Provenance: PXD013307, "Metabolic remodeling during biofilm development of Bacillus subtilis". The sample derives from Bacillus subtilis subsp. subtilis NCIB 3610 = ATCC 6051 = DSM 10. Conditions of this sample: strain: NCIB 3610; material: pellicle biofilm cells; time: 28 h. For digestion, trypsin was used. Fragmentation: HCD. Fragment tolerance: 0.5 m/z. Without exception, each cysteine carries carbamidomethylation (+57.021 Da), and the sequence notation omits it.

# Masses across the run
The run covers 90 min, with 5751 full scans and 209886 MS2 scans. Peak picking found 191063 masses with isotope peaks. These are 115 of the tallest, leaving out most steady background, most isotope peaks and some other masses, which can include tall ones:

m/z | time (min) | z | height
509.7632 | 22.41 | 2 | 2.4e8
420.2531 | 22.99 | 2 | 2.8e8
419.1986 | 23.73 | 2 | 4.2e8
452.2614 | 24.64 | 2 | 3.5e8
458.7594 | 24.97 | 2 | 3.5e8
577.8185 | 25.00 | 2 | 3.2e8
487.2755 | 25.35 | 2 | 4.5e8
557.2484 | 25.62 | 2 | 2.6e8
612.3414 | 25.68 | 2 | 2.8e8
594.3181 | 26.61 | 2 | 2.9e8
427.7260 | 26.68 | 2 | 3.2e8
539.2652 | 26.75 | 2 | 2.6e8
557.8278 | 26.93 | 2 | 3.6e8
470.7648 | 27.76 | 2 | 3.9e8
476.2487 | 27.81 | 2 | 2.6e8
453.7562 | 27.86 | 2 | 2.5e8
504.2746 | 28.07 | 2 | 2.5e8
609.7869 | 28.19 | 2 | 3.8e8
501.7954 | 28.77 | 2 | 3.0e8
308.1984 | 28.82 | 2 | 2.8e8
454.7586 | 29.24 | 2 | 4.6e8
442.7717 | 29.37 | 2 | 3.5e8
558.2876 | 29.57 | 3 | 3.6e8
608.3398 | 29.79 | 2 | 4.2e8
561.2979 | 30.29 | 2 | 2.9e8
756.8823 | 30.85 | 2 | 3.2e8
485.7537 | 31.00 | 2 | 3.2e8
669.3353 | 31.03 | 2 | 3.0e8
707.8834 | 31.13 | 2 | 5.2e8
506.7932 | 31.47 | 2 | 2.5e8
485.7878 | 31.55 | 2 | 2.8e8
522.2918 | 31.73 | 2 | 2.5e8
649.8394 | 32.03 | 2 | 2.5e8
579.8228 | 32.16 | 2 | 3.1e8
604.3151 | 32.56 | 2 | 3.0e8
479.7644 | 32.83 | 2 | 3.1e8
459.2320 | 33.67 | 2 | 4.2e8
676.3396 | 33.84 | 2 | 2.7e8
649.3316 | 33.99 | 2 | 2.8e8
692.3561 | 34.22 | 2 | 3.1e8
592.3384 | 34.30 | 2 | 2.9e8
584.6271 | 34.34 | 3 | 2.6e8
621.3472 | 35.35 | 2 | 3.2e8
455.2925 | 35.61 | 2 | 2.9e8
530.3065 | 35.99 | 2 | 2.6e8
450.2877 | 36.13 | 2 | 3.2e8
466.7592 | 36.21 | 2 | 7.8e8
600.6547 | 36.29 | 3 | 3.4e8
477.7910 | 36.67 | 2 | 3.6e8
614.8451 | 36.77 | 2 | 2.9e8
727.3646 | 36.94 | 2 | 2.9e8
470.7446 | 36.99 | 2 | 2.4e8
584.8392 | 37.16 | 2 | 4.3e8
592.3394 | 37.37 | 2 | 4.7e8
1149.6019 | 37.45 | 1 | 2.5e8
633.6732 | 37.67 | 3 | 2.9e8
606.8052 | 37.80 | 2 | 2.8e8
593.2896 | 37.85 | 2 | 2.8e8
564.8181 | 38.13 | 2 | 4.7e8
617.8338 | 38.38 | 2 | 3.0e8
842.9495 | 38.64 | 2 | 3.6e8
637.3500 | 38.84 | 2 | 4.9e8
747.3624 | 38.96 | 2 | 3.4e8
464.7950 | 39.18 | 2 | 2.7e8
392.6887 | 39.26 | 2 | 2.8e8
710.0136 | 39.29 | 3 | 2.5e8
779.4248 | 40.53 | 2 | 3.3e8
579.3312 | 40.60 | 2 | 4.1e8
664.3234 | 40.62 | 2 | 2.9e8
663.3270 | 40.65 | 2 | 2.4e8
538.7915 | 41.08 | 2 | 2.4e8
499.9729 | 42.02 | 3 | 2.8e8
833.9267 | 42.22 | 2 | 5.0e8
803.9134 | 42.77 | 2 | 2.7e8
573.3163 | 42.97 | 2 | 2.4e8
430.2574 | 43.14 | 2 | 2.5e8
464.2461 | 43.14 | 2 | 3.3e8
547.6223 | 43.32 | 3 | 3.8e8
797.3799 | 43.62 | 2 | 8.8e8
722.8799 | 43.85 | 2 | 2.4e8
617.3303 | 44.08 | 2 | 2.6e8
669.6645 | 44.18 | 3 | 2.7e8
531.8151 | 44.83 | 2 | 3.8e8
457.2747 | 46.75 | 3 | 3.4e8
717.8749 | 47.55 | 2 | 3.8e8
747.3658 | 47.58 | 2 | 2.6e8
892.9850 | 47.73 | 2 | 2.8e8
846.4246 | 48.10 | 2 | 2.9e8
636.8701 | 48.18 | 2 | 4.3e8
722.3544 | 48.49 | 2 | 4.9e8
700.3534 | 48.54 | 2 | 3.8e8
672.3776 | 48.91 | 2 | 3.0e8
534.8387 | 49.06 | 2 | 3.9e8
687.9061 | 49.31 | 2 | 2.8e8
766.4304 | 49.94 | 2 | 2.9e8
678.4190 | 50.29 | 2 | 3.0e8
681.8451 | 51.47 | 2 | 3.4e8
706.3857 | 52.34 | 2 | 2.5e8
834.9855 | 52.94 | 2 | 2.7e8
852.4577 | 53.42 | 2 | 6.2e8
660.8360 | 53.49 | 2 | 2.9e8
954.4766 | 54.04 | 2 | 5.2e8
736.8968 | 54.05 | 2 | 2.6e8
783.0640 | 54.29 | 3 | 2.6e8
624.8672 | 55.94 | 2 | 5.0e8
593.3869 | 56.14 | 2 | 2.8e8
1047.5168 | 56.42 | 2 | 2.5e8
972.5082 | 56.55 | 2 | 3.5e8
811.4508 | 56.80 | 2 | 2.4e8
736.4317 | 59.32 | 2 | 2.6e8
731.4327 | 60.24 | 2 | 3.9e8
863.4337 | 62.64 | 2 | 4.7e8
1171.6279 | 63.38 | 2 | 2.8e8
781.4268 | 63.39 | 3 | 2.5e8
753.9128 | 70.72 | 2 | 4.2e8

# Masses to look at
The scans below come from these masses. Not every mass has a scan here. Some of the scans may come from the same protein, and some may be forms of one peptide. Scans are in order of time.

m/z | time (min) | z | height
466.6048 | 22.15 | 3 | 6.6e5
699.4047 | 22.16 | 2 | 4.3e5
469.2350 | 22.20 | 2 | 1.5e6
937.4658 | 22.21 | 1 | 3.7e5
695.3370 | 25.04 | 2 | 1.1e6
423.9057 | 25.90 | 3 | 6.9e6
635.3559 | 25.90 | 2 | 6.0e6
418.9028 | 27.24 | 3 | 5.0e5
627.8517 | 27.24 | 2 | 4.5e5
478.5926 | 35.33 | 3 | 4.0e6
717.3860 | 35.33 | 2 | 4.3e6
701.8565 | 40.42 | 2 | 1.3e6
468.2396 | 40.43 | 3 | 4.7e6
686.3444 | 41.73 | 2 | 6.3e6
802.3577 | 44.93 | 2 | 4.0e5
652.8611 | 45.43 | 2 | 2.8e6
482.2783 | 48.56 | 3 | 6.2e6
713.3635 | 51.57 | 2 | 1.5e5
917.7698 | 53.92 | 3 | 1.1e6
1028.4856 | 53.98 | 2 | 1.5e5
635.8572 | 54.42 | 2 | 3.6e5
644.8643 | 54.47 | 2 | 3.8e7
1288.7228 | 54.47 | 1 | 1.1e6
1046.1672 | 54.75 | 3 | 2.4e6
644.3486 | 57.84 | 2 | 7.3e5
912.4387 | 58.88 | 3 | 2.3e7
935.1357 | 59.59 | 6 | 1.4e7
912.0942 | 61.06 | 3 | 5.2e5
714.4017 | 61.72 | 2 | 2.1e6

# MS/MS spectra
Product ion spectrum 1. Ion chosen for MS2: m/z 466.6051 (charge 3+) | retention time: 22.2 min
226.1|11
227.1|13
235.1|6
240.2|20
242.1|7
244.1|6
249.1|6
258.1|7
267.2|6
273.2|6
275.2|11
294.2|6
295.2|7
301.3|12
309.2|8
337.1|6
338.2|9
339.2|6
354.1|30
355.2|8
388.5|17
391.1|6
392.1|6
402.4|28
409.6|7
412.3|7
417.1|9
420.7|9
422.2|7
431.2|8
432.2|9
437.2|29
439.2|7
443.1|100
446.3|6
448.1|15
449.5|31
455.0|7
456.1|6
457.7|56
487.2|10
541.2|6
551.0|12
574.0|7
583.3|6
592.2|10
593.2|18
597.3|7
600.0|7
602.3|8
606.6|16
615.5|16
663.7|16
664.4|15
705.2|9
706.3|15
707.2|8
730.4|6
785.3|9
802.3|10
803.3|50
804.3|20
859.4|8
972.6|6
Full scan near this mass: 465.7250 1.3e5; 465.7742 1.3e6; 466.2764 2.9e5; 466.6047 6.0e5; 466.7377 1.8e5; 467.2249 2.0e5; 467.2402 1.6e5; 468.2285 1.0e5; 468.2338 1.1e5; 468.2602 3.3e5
Rank 1: APEKIEQDVIKK [confident]
Source protein: Iron(3+)-hydroxamate-binding protein YxeB (yxeB, P54941)
Peak labels: 275.2 is y2; 388.5 is y3; 443.1 is y11(3+); 487.2 is y4 or y8(2+); 551.0 is y9(2+); 602.3 is y5; 615.5 is y10(2+); 663.7 is y11(2+); 730.4 is y6; 859.4 is y7; 972.6 is y8

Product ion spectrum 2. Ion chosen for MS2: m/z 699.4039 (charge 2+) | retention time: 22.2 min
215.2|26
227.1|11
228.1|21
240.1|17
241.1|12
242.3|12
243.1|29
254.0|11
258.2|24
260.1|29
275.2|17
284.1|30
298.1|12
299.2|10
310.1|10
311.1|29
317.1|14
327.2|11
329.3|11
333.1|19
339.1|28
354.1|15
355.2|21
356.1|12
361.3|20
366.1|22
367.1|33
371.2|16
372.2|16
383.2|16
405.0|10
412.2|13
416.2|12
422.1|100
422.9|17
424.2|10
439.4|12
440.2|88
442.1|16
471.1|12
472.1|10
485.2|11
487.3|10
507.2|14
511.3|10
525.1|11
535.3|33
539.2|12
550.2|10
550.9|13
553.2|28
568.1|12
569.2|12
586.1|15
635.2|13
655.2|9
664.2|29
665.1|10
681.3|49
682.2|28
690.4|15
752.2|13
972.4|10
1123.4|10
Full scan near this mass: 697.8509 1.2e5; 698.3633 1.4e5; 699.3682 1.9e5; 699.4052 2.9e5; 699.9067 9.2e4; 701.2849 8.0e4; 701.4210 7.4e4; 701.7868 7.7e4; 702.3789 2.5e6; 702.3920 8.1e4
The same neutral mass as scan 1, at another charge and at about the same time. Shared peaks include that scan's y2, y8, y9(2+) and y11(2+).
Rank 1: APEKIEQDVIKK [confident]
Source protein: Iron(3+)-hydroxamate-binding protein YxeB (yxeB, P54941)
Peak labels: 258.2 is y2-17; 275.2 is y2; 298.1 is b3; 487.3 is y4; 511.3 is a5; 539.2 is b5; 550.9 is y9(2+); 664.2 is y11(2+); 690.4 is precursor-18(2+); 972.4 is y8

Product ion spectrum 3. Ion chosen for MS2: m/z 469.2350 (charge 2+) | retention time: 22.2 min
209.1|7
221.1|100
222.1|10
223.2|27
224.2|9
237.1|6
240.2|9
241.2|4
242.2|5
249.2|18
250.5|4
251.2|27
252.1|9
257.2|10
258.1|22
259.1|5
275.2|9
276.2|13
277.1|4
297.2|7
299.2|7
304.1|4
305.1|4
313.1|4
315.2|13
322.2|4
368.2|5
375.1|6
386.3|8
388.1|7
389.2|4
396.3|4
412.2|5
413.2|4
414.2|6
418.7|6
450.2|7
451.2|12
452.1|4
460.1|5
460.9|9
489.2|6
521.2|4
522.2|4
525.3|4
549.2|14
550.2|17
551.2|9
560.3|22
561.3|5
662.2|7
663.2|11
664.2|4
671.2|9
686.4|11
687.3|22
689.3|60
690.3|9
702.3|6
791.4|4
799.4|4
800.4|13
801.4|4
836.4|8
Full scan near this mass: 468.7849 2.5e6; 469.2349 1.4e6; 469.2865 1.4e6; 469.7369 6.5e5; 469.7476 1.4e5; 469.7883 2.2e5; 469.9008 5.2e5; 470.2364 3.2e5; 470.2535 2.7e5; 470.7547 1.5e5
Rank 1: TFEANVEK [confident]
Source protein: Phage-like element PBSX protein XkdM (xkdM, P54332) (or a close relative)
Peak labels: 221.1 is a2; 249.2 is b2; 258.1 is y2-18; 276.2 is y2; 375.1 is y3; 489.2 is y4; 560.3 is y5; 561.3 is y5+i; 662.2 is b6; 689.3 is y6; 690.3 is y6+i; 791.4 is b7; 836.4 is y7

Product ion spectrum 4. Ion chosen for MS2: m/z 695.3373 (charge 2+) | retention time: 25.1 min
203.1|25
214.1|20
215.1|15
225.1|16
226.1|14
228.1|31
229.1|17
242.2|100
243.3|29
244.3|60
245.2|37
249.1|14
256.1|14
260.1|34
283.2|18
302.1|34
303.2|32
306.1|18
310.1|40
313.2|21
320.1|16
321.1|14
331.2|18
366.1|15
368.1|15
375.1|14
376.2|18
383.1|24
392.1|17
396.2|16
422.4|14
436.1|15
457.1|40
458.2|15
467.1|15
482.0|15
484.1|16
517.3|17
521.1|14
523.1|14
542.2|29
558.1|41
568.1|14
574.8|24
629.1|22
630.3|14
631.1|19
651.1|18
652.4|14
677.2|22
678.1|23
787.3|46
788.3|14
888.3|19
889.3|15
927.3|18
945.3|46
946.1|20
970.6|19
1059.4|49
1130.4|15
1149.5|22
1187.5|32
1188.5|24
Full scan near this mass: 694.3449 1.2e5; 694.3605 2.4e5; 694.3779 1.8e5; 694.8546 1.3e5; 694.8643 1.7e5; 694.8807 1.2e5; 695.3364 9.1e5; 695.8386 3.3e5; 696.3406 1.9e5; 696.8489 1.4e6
Rank 1: TTGANGTGTATFYK [confident]
Source protein: Phage-like element PBSX protein XkdM (xkdM, P54332) (or a close relative)
Peak labels: 203.1 is b2; 260.1 is b3; 310.1 is y2; 313.2 is b4-18; 331.2 is b4; 457.1 is y3; 458.2 is y3+i; 484.1 is b6-18; 558.1 is y4; 629.1 is y5; 787.3 is y7; 788.3 is y7+i; 888.3 is y8; 927.3 is y9-18; 945.3 is y9; 1059.4 is y10; 1130.4 is y11; 1187.5 is y12; 1188.5 is y12+i

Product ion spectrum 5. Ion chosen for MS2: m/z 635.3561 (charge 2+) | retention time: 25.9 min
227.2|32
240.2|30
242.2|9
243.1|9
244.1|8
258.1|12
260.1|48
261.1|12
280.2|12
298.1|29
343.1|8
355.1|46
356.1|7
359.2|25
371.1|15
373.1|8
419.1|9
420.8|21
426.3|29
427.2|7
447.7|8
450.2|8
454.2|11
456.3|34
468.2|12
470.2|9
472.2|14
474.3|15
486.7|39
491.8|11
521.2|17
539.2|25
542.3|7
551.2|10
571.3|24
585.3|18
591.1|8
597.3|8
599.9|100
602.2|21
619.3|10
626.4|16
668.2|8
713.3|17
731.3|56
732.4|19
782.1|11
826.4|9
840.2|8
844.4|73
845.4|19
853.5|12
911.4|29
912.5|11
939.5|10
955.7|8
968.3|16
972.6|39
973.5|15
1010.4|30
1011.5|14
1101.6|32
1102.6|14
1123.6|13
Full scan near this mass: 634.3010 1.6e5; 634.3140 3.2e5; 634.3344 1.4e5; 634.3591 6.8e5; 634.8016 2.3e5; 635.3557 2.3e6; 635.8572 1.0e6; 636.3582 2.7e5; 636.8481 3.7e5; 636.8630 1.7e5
Compared with scan 2, this peptide measures about 128.10 Da lighter. Recurring here: that scan's b3 and b5. Shifted by that mass, divided by the ion's charge: that scan's y4 to 359.2 (y3 here), y8 to 844.4 (y7 here), y9(2+) to 486.7 (y8(2+) here), y11(2+) to 599.9 (y10(2+) here).
Rank 1: APEKIEQDVIK [confident]
Source protein: Iron(3+)-hydroxamate-binding protein YxeB (yxeB, P54941)
Peak labels: 242.2 is y2-18; 243.1 is y2-17; 260.1 is y2; 280.2 is b3-18; 298.1 is b3; 359.2 is y3; 426.3 is b4; 427.2 is b4+i; 456.3 is b8(2+); 474.3 is y4; 486.7 is y8(2+); 521.2 is b5-18; 539.2 is b5; 542.3 is y9-18(2+); 585.3 is y5-17; 599.9 is y10(2+); 602.2 is y5; 626.4 is precursor-18(2+); 668.2 is b6; 713.3 is y6-18; 731.3 is y6; 732.4 is y6+i; 826.4 is y7-18; 844.4 is y7; 845.4 is y7+i; 911.4 is b8; 912.5 is b8+i; 972.6 is y8; 973.5 is y8+i; 1010.4 is b9; 1011.5 is b9+i; 1101.6 is y9; 1102.6 is y9+i; 1123.6 is b10

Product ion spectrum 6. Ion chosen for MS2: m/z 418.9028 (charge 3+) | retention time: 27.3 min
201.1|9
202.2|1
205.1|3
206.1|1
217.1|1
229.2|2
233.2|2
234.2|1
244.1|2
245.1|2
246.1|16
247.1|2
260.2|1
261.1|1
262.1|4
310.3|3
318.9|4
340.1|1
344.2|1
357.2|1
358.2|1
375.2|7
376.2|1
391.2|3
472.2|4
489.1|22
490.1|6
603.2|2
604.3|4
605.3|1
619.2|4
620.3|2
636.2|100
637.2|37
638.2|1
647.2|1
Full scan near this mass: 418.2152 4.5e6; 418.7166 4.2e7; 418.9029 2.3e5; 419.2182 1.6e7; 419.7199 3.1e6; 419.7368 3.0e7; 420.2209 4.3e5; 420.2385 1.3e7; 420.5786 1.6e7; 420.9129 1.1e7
Rank 1: FVQLMLNYVK [confident]
Source protein: a variant or close relative of Phage-like element PBSX protein XkdM (xkdM, P54332)
Peak labels: 205.1 is y3(2+); 246.1 is y2; 262.1 is y4(2+); 318.9 is y5(2+); 375.2 is b3; 376.2 is b3+i; 391.2 is y3-18; 636.2 is y5; 637.2 is y5+i

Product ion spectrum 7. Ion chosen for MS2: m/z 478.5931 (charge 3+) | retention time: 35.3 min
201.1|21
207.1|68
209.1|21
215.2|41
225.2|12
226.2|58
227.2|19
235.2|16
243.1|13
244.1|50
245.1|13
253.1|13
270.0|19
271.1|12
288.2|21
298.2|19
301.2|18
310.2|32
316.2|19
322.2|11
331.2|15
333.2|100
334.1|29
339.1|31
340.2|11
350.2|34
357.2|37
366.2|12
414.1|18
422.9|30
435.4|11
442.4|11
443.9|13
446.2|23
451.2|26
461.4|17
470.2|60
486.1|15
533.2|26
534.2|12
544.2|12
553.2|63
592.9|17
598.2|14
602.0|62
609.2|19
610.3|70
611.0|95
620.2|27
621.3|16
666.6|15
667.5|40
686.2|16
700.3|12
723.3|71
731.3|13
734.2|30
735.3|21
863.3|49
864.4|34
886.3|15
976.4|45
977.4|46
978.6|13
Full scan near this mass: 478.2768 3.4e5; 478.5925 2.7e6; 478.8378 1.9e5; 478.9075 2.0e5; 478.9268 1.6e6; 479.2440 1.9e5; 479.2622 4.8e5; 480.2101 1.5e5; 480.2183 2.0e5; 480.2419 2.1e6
Rank 1: TLDKLENSSIWK [confident]
Source protein: Iron(3+)-hydroxamate-binding protein YxeB (yxeB, P54941)
Peak labels: 333.2 is y2; 446.2 is y3; 451.2 is b8(2+); 533.2 is y4; 534.2 is y4+i; 553.2 is y9(2+) or b5-18; 610.3 is y10(2+); 620.2 is y5; 700.3 is b6; 734.2 is y6; 863.3 is y7; 864.4 is y7+i; 976.4 is y8

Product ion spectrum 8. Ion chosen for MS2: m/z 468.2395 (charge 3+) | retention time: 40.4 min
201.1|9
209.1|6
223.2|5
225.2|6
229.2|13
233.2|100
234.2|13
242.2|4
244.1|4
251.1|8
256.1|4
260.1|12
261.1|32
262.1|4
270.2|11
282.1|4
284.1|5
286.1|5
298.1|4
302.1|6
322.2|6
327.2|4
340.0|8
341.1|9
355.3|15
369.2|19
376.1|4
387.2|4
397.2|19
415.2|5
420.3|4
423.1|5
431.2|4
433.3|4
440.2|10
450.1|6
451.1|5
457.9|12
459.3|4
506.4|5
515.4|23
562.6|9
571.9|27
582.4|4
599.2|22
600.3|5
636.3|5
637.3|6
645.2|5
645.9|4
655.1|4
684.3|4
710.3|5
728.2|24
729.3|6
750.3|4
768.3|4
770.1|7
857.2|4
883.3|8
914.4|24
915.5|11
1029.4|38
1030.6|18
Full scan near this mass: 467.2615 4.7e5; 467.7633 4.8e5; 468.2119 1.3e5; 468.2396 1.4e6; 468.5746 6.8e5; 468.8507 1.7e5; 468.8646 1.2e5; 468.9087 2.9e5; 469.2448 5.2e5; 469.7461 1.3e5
Rank 1: LFLDGEEMAHIK [confident]
Source protein: Phage-like element PBSX protein XkdM (xkdM, P54332) (or a close relative)
Peak labels: 233.2 is a2; 260.1 is y2; 261.1 is b2; 397.2 is y3; 457.9 is y8(2+); 515.4 is y9(2+); 571.9 is y10(2+); 599.2 is y5; 600.3 is y5+i; 645.2 is y11(2+); 710.3 is y6-18; 728.2 is y6; 729.3 is y6+i; 914.4 is y8; 915.5 is y8+i; 1029.4 is y9; 1030.6 is y9+i

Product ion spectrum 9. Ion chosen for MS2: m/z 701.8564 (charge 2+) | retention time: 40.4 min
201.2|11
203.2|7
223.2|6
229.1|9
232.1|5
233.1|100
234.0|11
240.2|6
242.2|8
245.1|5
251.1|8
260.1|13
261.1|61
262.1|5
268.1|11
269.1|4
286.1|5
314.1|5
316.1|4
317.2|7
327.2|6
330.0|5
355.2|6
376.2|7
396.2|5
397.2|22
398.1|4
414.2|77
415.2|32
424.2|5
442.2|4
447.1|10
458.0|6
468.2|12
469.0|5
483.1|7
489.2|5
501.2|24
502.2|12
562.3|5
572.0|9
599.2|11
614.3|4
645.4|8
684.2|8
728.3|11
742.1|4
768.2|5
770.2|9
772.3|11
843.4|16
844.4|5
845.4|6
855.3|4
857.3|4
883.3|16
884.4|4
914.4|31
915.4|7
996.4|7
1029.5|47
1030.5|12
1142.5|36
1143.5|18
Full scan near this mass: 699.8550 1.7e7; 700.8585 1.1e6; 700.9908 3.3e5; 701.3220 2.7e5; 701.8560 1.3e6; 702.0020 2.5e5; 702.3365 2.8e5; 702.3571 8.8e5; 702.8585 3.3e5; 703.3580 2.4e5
Same neutral mass as scan 8, at another charge and at about the same time. Shared peaks include that scan's y2, y3, y5, y6, y8, y9, y10(2+) and y11(2+).
Rank 1: LFLDGEEMAHIK [confident]
Source protein: Phage-like element PBSX protein XkdM (xkdM, P54332) (or a close relative)
Peak labels: 233.1 is a2; 242.2 is y2-18; 260.1 is y2; 261.1 is b2; 397.2 is y3; 398.1 is y3+i; 468.2 is y4; 489.2 is b4; 572.0 is y10(2+); 599.2 is y5; 645.4 is y11(2+); 728.3 is y6; 857.3 is y7; 914.4 is y8; 915.4 is y8+i; 1029.5 is y9; 1030.5 is y9+i; 1142.5 is y10; 1143.5 is b10

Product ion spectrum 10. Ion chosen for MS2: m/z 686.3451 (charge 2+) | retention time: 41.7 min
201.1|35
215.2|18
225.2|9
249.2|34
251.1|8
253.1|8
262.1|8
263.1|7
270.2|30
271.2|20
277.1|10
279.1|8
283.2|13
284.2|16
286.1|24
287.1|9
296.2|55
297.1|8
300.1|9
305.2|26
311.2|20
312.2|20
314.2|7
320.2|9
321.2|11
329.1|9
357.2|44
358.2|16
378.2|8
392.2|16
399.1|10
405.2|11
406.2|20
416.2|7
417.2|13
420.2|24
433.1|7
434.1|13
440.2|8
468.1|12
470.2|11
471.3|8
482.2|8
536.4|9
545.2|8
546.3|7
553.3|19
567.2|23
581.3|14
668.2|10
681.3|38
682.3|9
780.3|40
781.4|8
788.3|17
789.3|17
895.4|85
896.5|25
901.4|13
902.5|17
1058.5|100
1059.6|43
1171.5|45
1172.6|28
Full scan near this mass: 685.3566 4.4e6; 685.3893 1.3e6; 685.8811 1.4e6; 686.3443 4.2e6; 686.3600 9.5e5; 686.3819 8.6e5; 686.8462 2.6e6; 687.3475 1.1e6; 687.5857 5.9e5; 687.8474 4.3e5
Rank 1: VTLYDVNFDSAK [confident]
Source protein: Phage-like element PBSX protein XkdM (xkdM, P54332) (or a close relative)
Peak labels: 201.1 is b2; 286.1 is a3; 296.2 is b3-18; 305.2 is y3; 314.2 is b3; 420.2 is y4; 567.2 is y5; 681.3 is y6; 682.3 is y6+i; 780.3 is y7; 781.4 is y7+i; 788.3 is b7-17; 895.4 is y8; 896.5 is y8+i; 1058.5 is y9; 1059.6 is y9+i; 1171.5 is y10; 1172.6 is y10+i

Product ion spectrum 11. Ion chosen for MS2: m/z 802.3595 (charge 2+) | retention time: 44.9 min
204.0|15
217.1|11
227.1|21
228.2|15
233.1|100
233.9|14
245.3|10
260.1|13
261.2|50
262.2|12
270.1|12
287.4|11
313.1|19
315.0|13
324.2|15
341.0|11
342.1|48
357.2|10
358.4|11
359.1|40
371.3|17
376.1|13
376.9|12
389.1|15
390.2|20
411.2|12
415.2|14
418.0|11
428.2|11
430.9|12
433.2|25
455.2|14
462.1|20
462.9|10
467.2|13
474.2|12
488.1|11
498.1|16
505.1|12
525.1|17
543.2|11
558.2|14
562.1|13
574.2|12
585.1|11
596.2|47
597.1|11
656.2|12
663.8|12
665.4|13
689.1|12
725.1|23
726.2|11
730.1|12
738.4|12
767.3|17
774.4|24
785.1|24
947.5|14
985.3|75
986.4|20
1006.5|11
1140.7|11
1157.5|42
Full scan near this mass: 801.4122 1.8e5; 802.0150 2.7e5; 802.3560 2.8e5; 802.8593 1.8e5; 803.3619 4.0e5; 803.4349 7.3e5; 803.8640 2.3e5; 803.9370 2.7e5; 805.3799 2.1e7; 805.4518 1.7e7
Rank 1: FIWGDPYEYNDGK [confident]
Source protein: Intracellular maltogenic amylase (bbmA, O06988)
Peak labels: 204.0 is y2; 233.1 is a2; 261.2 is b2; 415.2 is y4-18; 433.2 is y4; 596.2 is y5; 597.1 is y5+i; 985.3 is y8; 986.4 is y8+i; 1157.5 is y10

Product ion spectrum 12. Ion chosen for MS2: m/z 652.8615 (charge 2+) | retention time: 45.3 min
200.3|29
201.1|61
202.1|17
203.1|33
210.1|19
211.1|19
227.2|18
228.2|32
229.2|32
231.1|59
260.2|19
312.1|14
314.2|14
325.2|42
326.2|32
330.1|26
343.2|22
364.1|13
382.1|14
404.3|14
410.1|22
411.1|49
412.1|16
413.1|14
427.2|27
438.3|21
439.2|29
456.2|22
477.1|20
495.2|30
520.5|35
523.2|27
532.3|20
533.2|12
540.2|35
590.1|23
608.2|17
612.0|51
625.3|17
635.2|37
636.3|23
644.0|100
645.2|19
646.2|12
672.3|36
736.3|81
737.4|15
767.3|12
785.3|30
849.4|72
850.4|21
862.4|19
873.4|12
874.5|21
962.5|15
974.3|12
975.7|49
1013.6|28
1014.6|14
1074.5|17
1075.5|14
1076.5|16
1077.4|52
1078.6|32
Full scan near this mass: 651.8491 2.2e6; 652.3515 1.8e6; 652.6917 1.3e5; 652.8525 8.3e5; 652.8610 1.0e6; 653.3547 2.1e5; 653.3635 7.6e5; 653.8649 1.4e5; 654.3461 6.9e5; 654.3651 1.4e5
Rank 1: QVDIITDM[Oxidation]LIK [confident]
Source protein: Iron(3+)-hydroxamate-binding protein YxeB (yxeB, P54941)
Peak labels: 210.1 is b2-18; 211.1 is b2-17; 228.2 is b2; 260.2 is y2; 325.2 is b3-18; 343.2 is b3; 438.3 is b4-18; 439.2 is b4-17; 456.2 is b4; 520.5 is y4; 635.2 is y5; 644.0 is precursor-18(2+); 736.3 is y6; 737.4 is y6+i; 767.3 is b7-18; 785.3 is b7; 849.4 is y7; 850.4 is y7+i; 962.5 is y8; 1077.4 is y9; 1078.6 is y9+i

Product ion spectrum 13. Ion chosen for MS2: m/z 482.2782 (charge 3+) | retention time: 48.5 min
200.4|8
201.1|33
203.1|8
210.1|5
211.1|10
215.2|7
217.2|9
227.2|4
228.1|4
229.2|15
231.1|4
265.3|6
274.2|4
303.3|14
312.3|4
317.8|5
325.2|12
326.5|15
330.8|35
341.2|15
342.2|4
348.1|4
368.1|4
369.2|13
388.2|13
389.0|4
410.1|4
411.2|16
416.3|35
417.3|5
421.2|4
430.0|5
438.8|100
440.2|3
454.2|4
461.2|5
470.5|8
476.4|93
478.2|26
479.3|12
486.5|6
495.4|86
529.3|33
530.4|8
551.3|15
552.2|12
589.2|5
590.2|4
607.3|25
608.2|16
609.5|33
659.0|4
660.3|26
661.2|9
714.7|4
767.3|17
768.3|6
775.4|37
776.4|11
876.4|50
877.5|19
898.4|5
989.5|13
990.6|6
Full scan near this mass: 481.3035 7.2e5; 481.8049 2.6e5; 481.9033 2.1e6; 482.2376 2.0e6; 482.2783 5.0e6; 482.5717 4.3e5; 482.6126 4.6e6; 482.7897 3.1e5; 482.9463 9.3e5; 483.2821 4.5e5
Relative to scan 12, the neutral mass is about 140.10 Da heavier. Recurring here: that scan's b2. Moved by the same mass: scan 12's y4 to 660.3 (y5 here), y5 to 775.4 (y6 here), y6 to 876.4 (y7 here), y7 to 989.5 (y8 here).
Rank 1: QVDIITDMLIKR [confident]
Source protein: Iron(3+)-hydroxamate-binding protein YxeB (yxeB, P54941)
Peak labels: 210.1 is b2-18; 211.1 is b2-17; 228.1 is b2; 265.3 is y4(2+); 303.3 is y2; 330.8 is y8(3+) or y5(2+); 388.2 is y6(2+); 416.3 is y3; 417.3 is y3+i; 438.8 is y7(2+); 476.4 is precursor-18(3+); 495.4 is y8(2+); 529.3 is y4; 530.4 is y4+i; 551.3 is b5-18; 609.5 is y10(2+); 659.0 is y11(2+); 660.3 is y5; 661.2 is y5+i; 767.3 is b7-18; 775.4 is y6; 776.4 is y6+i; 876.4 is y7; 877.5 is y7+i; 898.4 is b8-18; 989.5 is y8; 990.6 is y8+i

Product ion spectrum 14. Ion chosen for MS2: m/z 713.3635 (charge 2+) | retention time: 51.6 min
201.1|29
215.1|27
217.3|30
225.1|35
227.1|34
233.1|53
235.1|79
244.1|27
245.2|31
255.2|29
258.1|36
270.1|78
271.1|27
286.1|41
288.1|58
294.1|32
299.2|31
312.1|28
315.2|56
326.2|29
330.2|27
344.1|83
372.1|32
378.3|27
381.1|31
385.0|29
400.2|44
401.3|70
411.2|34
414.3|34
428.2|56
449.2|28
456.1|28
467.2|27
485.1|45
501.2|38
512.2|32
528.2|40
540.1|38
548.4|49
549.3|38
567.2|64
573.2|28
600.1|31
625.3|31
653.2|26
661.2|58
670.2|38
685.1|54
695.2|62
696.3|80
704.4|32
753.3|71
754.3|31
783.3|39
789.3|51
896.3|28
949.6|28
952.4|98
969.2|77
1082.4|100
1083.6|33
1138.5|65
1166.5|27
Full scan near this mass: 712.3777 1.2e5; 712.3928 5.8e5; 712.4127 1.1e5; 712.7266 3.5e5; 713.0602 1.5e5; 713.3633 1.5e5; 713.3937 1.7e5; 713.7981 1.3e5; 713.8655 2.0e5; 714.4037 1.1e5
Rank 1: STVWYQIFPER [confident]
Source protein: Intracellular maltogenic amylase (bbmA, O06988)
Peak labels: 270.1 is b3-18; 288.1 is b3; 401.3 is y3; 456.1 is b4-18; 548.4 is y4; 661.2 is y5; 704.4 is precursor-18(2+); 789.3 is y6; 952.4 is y7; 1138.5 is y8

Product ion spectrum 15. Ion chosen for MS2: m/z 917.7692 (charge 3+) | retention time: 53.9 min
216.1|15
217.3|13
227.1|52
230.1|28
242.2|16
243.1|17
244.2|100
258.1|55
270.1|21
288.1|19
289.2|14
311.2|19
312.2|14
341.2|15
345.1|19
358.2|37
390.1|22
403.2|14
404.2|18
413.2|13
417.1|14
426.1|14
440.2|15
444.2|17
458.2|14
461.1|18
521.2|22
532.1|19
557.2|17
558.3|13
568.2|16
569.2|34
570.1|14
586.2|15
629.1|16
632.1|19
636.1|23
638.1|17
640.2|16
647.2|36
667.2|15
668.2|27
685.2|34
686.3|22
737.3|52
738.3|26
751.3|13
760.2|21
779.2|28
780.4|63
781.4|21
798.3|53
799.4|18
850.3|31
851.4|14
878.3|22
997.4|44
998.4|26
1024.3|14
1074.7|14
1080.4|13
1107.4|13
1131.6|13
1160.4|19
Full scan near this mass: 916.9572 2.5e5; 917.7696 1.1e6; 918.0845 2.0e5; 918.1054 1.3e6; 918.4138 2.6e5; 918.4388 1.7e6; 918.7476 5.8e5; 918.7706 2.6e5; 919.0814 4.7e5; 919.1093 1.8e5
Rank 1: QLSQEVIPEYAADYM[Oxidation]FITDYNPK [confident]
Source protein: Iron(3+)-hydroxamate-binding protein YxeB (yxeB, P54941)
Peak labels: 227.1 is y2-17; 242.2 is b2; 244.2 is y2; 311.2 is b3-18; 341.2 is y3-17; 358.2 is y3; 440.2 is b4-17; 521.2 is y4; 568.2 is b5-18; 569.2 is b5-17; 570.1 is b5-17+i; 586.2 is b5; 636.1 is y5; 667.2 is b6-18; 668.2 is b6-17; 685.2 is b6; 737.3 is y6; 738.3 is y6+i; 780.4 is b7-18; 781.4 is b7-18+i; 798.3 is b7; 799.4 is b7+i; 850.3 is y7; 851.4 is y7+i; 878.3 is b15(2+) or b8-17; 997.4 is y8; 998.4 is y8+i; 1024.3 is b9

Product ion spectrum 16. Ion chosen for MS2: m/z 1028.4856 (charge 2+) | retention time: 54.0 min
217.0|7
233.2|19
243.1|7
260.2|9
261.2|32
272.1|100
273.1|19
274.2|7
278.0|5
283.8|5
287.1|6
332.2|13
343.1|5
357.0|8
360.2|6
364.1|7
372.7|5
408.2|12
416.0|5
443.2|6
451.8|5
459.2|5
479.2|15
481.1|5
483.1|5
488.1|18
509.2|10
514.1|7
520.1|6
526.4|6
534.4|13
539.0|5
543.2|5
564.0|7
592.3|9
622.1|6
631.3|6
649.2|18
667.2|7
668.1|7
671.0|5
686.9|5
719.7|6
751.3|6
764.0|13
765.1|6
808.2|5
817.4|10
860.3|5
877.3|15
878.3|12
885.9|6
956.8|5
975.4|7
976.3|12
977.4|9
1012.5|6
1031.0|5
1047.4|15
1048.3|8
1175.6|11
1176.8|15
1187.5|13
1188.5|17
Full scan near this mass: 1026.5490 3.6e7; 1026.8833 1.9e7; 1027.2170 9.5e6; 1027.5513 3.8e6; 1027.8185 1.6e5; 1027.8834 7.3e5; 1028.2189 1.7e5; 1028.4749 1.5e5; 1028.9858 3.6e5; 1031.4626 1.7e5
Rank 1: GSDPYFTLQAVLDDQSSGR [confident]
Source protein: Phage-like element PBSX protein XkdM (xkdM, P54332)
Peak labels: 260.2 is b3; 357.0 is b4; 520.1 is b5; 534.4 is y5; 631.3 is y6-18; 649.2 is y6 or b6-18; 667.2 is b6; 764.0 is y7; 765.1 is y7+i; 860.3 is y8-17; 877.3 is y8; 976.3 is y9; 977.4 is y9+i; 1047.4 is y10; 1048.3 is y10+i; 1175.6 is y11

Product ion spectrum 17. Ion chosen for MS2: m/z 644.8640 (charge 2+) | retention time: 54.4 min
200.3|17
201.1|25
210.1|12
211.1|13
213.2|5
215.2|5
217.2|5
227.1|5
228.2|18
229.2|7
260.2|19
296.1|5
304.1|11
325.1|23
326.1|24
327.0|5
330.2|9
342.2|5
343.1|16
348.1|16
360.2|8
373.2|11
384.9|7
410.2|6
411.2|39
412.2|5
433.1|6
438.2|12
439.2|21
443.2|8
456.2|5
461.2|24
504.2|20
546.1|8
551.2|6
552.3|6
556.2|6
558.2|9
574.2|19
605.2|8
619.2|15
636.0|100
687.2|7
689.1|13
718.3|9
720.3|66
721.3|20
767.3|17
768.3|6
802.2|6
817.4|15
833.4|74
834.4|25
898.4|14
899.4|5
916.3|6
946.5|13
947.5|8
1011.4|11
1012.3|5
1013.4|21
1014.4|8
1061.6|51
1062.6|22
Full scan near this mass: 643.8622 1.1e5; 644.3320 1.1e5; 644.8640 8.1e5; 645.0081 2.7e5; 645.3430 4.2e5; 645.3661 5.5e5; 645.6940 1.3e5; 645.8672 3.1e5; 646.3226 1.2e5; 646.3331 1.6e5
Relative to scan 12, this peptide measures about 15.99 Da lighter. Shared peaks include that scan's b2, b3, b4 and y2. Shifted by that mass: scan 12's y4 to 504.2, y5 to 619.2, y6 to 720.3, y7 to 833.4, y8 to 946.5.
Rank 1: QVDIITDMLIK [confident]
Source protein: Iron(3+)-hydroxamate-binding protein YxeB (yxeB, P54941)
Peak labels: 210.1 is b2-18; 211.1 is b2-17; 228.2 is b2; 260.2 is y2; 325.1 is b3-18; 326.1 is b3-17; 343.1 is b3; 373.2 is y3; 438.2 is b4-18; 439.2 is b4-17; 456.2 is b4; 504.2 is y4; 551.2 is b5-18; 552.3 is b5-17; 619.2 is y5; 636.0 is precursor-18(2+); 720.3 is y6; 721.3 is y6+i; 767.3 is b7-18; 833.4 is y7; 834.4 is y7+i; 898.4 is b8-18; 916.3 is b8; 946.5 is y8; 947.5 is y8+i; 1011.4 is b9-18; 1061.6 is y9; 1062.6 is y9+i

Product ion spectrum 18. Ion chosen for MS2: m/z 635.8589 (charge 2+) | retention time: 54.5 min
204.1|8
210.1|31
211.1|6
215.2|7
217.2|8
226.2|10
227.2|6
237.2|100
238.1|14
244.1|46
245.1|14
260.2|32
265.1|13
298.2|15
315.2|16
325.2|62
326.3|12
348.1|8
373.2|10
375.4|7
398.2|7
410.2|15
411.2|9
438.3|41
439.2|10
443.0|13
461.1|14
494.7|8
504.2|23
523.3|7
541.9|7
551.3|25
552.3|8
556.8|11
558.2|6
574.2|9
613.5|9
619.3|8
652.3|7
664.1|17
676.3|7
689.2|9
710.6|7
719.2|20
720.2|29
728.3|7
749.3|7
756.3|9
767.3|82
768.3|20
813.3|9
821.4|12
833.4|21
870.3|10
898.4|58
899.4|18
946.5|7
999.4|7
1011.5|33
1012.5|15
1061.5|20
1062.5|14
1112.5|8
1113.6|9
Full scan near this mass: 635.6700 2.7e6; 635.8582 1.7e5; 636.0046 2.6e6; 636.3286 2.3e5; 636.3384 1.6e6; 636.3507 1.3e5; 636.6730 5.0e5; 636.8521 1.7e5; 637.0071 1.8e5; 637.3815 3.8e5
Against scan 17, this peptide measures about 18.01 Da lighter. Recurring here: that scan's y2, y3, y4, y5, y6, y7 and y8. Moved by the same mass: scan 17's b3 to 325.2, b4 to 438.3, b8 to 898.4.
Rank 1: QVD[Dehydrated]IITDMLIK [fairly confident]
Source protein: Iron(3+)-hydroxamate-binding protein YxeB (yxeB, P54941)
Peak labels: 210.1 is b2-18; 260.2 is y2; 325.2 is b3; 373.2 is y3; 410.2 is a4; 438.3 is b4; 439.2 is b4+i; 504.2 is y4; 523.3 is a5; 551.3 is b5; 552.3 is b5+i; 619.3 is y5; 652.3 is b6; 720.2 is y6; 749.3 is b7-18; 767.3 is b7; 768.3 is b7+i; 833.4 is y7; 870.3 is a8; 898.4 is b8; 899.4 is b8+i; 946.5 is y8; 1011.5 is b9; 1012.5 is b9+i

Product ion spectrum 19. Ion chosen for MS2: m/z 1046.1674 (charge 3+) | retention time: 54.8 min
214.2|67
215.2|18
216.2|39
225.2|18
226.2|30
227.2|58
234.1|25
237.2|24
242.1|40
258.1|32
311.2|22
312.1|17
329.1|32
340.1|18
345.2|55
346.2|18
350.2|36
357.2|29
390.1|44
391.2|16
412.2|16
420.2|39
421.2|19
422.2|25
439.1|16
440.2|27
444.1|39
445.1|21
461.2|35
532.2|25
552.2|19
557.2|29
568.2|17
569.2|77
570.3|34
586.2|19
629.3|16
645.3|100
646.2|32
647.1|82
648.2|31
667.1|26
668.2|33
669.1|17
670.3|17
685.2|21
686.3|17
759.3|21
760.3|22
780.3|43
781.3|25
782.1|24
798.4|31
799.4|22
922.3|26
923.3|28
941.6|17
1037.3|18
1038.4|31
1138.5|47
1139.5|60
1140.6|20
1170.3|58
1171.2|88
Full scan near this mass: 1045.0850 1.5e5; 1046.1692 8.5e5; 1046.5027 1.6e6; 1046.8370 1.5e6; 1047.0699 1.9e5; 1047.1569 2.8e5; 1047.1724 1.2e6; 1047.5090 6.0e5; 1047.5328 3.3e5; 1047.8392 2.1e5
Against scan 15, the neutral mass is about 385.19 Da heavier. Recurring here: that scan's b2, b5, b6 and b7.
Rank 1: QLSQEVIPEYAADYMFITDYNPKGESK [fairly confident]
Source protein: Iron(3+)-hydroxamate-binding protein YxeB (yxeB, P54941)
Peak labels: 214.2 is a2; 234.1 is y2; 242.1 is b2; 311.2 is b3-18; 329.1 is b3; 420.2 is y4; 440.2 is b4-17; 568.2 is b5-18; 586.2 is b5; 645.3 is y6; 646.2 is y6+i; 685.2 is b6; 759.3 is y7; 780.3 is y20(3+) or b7-18; 798.4 is b7; 922.3 is y8; 1037.3 is y9; 1138.5 is y10; 1170.3 is y20(2+)

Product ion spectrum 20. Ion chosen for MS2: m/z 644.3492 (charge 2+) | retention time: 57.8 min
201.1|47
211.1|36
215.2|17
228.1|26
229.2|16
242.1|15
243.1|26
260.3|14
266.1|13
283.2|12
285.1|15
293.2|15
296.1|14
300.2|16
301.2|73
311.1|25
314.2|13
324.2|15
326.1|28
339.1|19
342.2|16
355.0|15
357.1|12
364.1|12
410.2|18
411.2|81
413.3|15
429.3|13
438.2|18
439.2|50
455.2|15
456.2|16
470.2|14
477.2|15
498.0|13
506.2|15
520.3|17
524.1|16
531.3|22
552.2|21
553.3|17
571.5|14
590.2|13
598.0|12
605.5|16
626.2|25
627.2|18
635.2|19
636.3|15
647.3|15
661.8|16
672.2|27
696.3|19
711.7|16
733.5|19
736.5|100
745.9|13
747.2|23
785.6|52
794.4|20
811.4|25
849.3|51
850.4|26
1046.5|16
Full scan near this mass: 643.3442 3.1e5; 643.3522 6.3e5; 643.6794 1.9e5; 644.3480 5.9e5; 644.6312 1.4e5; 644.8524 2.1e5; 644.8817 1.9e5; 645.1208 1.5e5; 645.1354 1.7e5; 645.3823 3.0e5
Compared with scan 12, this peptide measures about 17.02 Da lighter. The peaks in common include that scan's y4, y6 and y7. Moved by the same mass: scan 12's b2 to 211.1, b3 to 326.1, b4 to 439.2.
Rank 1: [Gln->pyro-Glu]-QVDIITDM[Oxidation]LIK [confident]
Source protein: Iron(3+)-hydroxamate-binding protein YxeB (yxeB, P54941)
Peak labels: 211.1 is b2; 242.1 is y2-18; 243.1 is y2-17; 326.1 is b3; 411.2 is a4; 439.2 is b4; 520.3 is y4; 552.2 is b5; 736.5 is y6; 849.3 is y7; 850.4 is y7+i

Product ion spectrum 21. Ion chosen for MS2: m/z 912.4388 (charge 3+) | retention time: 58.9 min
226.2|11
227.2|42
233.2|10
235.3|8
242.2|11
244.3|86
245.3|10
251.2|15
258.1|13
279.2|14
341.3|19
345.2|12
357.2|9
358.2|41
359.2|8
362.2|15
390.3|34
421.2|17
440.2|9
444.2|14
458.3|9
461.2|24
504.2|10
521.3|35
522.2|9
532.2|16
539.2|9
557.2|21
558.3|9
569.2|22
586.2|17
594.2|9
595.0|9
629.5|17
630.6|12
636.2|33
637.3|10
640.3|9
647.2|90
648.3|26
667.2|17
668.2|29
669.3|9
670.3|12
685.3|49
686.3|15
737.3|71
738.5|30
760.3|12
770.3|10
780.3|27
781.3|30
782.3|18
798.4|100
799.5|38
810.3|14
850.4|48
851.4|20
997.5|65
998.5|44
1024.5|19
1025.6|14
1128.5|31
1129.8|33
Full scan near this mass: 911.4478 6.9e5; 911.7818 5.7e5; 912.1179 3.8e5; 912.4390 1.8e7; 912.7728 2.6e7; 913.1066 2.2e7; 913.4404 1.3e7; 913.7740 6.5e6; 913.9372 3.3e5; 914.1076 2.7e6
Compared with scan 15, the neutral mass is about 15.99 Da lighter. The peaks in common include scan 15's b9, y2, y3, y4, y5, y6, y7 and y8.
Rank 1: QLSQEVIPEYAADYMFITDYNPK [confident]
Source protein: Iron(3+)-hydroxamate-binding protein YxeB (yxeB, P54941)
Peak labels: 226.2 is y2-18; 227.2 is y2-17; 242.2 is b2; 244.3 is y2; 358.2 is y3; 359.2 is y3+i; 440.2 is b4-17; 504.2 is y4-17; 521.3 is y4; 522.2 is y4+i; 586.2 is b5; 636.2 is y5; 637.3 is y5+i; 685.3 is b6; 686.3 is b6+i; 737.3 is y6; 738.5 is y6+i; 798.4 is b7; 799.5 is b7+i; 850.4 is y7; 851.4 is y7+i; 997.5 is y8; 998.5 is y8+i; 1024.5 is b9; 1025.6 is b9+i; 1128.5 is y9

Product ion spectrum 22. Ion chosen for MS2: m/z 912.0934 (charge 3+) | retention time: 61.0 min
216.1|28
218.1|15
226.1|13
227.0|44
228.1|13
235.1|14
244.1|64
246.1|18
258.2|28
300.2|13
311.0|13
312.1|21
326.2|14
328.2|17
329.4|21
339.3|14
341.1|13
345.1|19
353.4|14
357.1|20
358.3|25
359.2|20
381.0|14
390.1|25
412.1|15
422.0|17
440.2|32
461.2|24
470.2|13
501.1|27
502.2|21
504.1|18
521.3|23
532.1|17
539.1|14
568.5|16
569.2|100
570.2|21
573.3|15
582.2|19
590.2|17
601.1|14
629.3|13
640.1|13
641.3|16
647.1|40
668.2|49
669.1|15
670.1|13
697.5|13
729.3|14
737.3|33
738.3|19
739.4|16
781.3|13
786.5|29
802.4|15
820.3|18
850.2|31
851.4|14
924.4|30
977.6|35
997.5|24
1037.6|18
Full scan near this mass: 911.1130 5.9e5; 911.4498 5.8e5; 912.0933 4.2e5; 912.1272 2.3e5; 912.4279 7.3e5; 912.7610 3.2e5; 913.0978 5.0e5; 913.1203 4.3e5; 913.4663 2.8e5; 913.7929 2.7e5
Relative to scan 15, this peptide measures about 17.03 Da lighter. Shared peaks include scan 15's y2, y3, y4, y6, y7 and y8. Moved by the same mass: scan 15's b5 to 569.2, b6 to 668.2.
Rank 1: [Gln->pyro-Glu]-QLSQEVIPEYAADYM[Oxidation]FITDYNPK [confident]
Source protein: Iron(3+)-hydroxamate-binding protein YxeB (yxeB, P54941)
Peak labels: 226.1 is y2-18; 244.1 is y2; 312.1 is b3; 341.1 is y3-17; 358.3 is y3; 440.2 is b4; 521.3 is y4; 569.2 is b5; 570.2 is b5+i; 668.2 is b6; 669.1 is b6+i; 737.3 is y6; 738.3 is y6+i; 850.2 is y7; 851.4 is y7+i; 977.6 is y16(2+); 997.5 is y8

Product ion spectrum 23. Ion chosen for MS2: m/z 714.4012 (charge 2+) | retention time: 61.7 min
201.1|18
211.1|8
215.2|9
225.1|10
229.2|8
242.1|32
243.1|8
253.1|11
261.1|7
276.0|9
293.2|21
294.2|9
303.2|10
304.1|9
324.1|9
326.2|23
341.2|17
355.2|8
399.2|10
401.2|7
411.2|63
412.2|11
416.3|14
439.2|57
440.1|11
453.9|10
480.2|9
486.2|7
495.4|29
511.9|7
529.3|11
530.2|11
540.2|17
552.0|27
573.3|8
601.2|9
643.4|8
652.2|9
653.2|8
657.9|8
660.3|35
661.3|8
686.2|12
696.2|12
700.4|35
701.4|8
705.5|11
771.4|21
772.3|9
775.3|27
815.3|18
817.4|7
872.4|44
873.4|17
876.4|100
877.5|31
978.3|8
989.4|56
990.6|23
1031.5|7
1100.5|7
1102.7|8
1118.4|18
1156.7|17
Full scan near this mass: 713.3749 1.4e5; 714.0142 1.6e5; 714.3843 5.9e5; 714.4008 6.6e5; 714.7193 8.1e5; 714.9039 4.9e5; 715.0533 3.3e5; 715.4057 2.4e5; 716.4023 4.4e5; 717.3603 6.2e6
Compared with scan 13, the neutral mass is about 17.02 Da lighter. Shared peaks include scan 13's y2, y3, y4, y5, y6, y7, y8 and y8(2+). Shifted by that mass: that scan's b2 to 211.1.
Rank 1: [Gln->pyro-Glu]-QVDIITDMLIKR [confident]
Source protein: Iron(3+)-hydroxamate-binding protein YxeB (yxeB, P54941)
Peak labels: 211.1 is b2; 303.2 is y2; 399.2 is y3-17; 411.2 is a4; 416.3 is y3; 439.2 is b4; 440.1 is b4+i; 486.2 is y8-18(2+); 495.4 is y8(2+); 529.3 is y4; 643.4 is y5-17; 653.2 is b6; 660.3 is y5; 661.3 is y5+i; 705.5 is precursor-18(2+); 775.3 is y6; 876.4 is y7; 877.5 is y7+i; 989.4 is y8; 990.6 is y8+i; 1102.7 is y9

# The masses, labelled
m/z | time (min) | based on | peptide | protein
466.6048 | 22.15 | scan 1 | APEKIEQDVIKK | yxeB
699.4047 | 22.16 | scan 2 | APEKIEQDVIKK | yxeB
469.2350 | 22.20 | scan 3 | TFEANVEK | xkdM (or a close relative)
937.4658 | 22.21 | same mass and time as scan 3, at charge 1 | TFEANVEK | xkdM (or a close relative)
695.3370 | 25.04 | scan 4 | TTGANGTGTATFYK | xkdM (or a close relative)
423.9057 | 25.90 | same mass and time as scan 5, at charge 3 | APEKIEQDVIK | yxeB
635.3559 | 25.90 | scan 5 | APEKIEQDVIK | yxeB
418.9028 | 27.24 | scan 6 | FVQLMLNYVK | a variant or close relative of xkdM
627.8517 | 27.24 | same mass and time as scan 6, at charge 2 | FVQLMLNYVK | a variant or close relative of xkdM
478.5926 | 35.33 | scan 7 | TLDKLENSSIWK | yxeB
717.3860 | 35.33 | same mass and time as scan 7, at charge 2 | TLDKLENSSIWK | yxeB
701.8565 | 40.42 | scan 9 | LFLDGEEMAHIK | xkdM (or a close relative)
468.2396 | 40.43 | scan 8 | LFLDGEEMAHIK | xkdM (or a close relative)
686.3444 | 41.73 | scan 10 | VTLYDVNFDSAK | xkdM (or a close relative)
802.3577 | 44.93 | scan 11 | FIWGDPYEYNDGK | bbmA
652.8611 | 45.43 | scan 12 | QVDIITDM[Oxidation]LIK | yxeB
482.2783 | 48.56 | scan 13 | QVDIITDMLIKR | yxeB
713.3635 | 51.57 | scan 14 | STVWYQIFPER | bbmA
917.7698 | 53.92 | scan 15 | QLSQEVIPEYAADYM[Oxidation]FITDYNPK | yxeB
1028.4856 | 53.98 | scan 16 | GSDPYFTLQAVLDDQSSGR | xkdM
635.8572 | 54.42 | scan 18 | QVD[Dehydrated]IITDMLIK | yxeB
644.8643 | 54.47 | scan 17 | QVDIITDMLIK | yxeB
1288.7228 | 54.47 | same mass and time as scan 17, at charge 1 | QVDIITDMLIK | yxeB
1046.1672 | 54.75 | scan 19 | QLSQEVIPEYAADYMFITDYNPKGESK | yxeB
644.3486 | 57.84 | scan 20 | [Gln->pyro-Glu]-QVDIITDM[Oxidation]LIK | yxeB
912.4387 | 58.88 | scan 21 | QLSQEVIPEYAADYMFITDYNPK | yxeB
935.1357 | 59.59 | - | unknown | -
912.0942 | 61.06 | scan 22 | [Gln->pyro-Glu]-QLSQEVIPEYAADYM[Oxidation]FITDYNPK | yxeB
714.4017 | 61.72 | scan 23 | [Gln->pyro-Glu]-QVDIITDMLIKR | yxeB

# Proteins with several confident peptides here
- Scans 1, 2, 5, 7, 12, 13, 15, 17, 18, 19, 20, 21, 22 and 23: 7 peptides of Iron(3+)-hydroxamate-binding protein YxeB (yxeB, P54941). These scans cover residues 221-232, 237-275 and 304-315 of its 321 residues.
- Scans 3, 4, 6, 8, 9, 10 and 16: 6 peptides of Phage-like element PBSX protein XkdM (xkdM, P54332) or of its close relatives.
- Scans 11 and 14: 2 peptides of Intracellular maltogenic amylase (bbmA, O06988). These scans cover residues 39-51 and 136-146 of its 588 residues.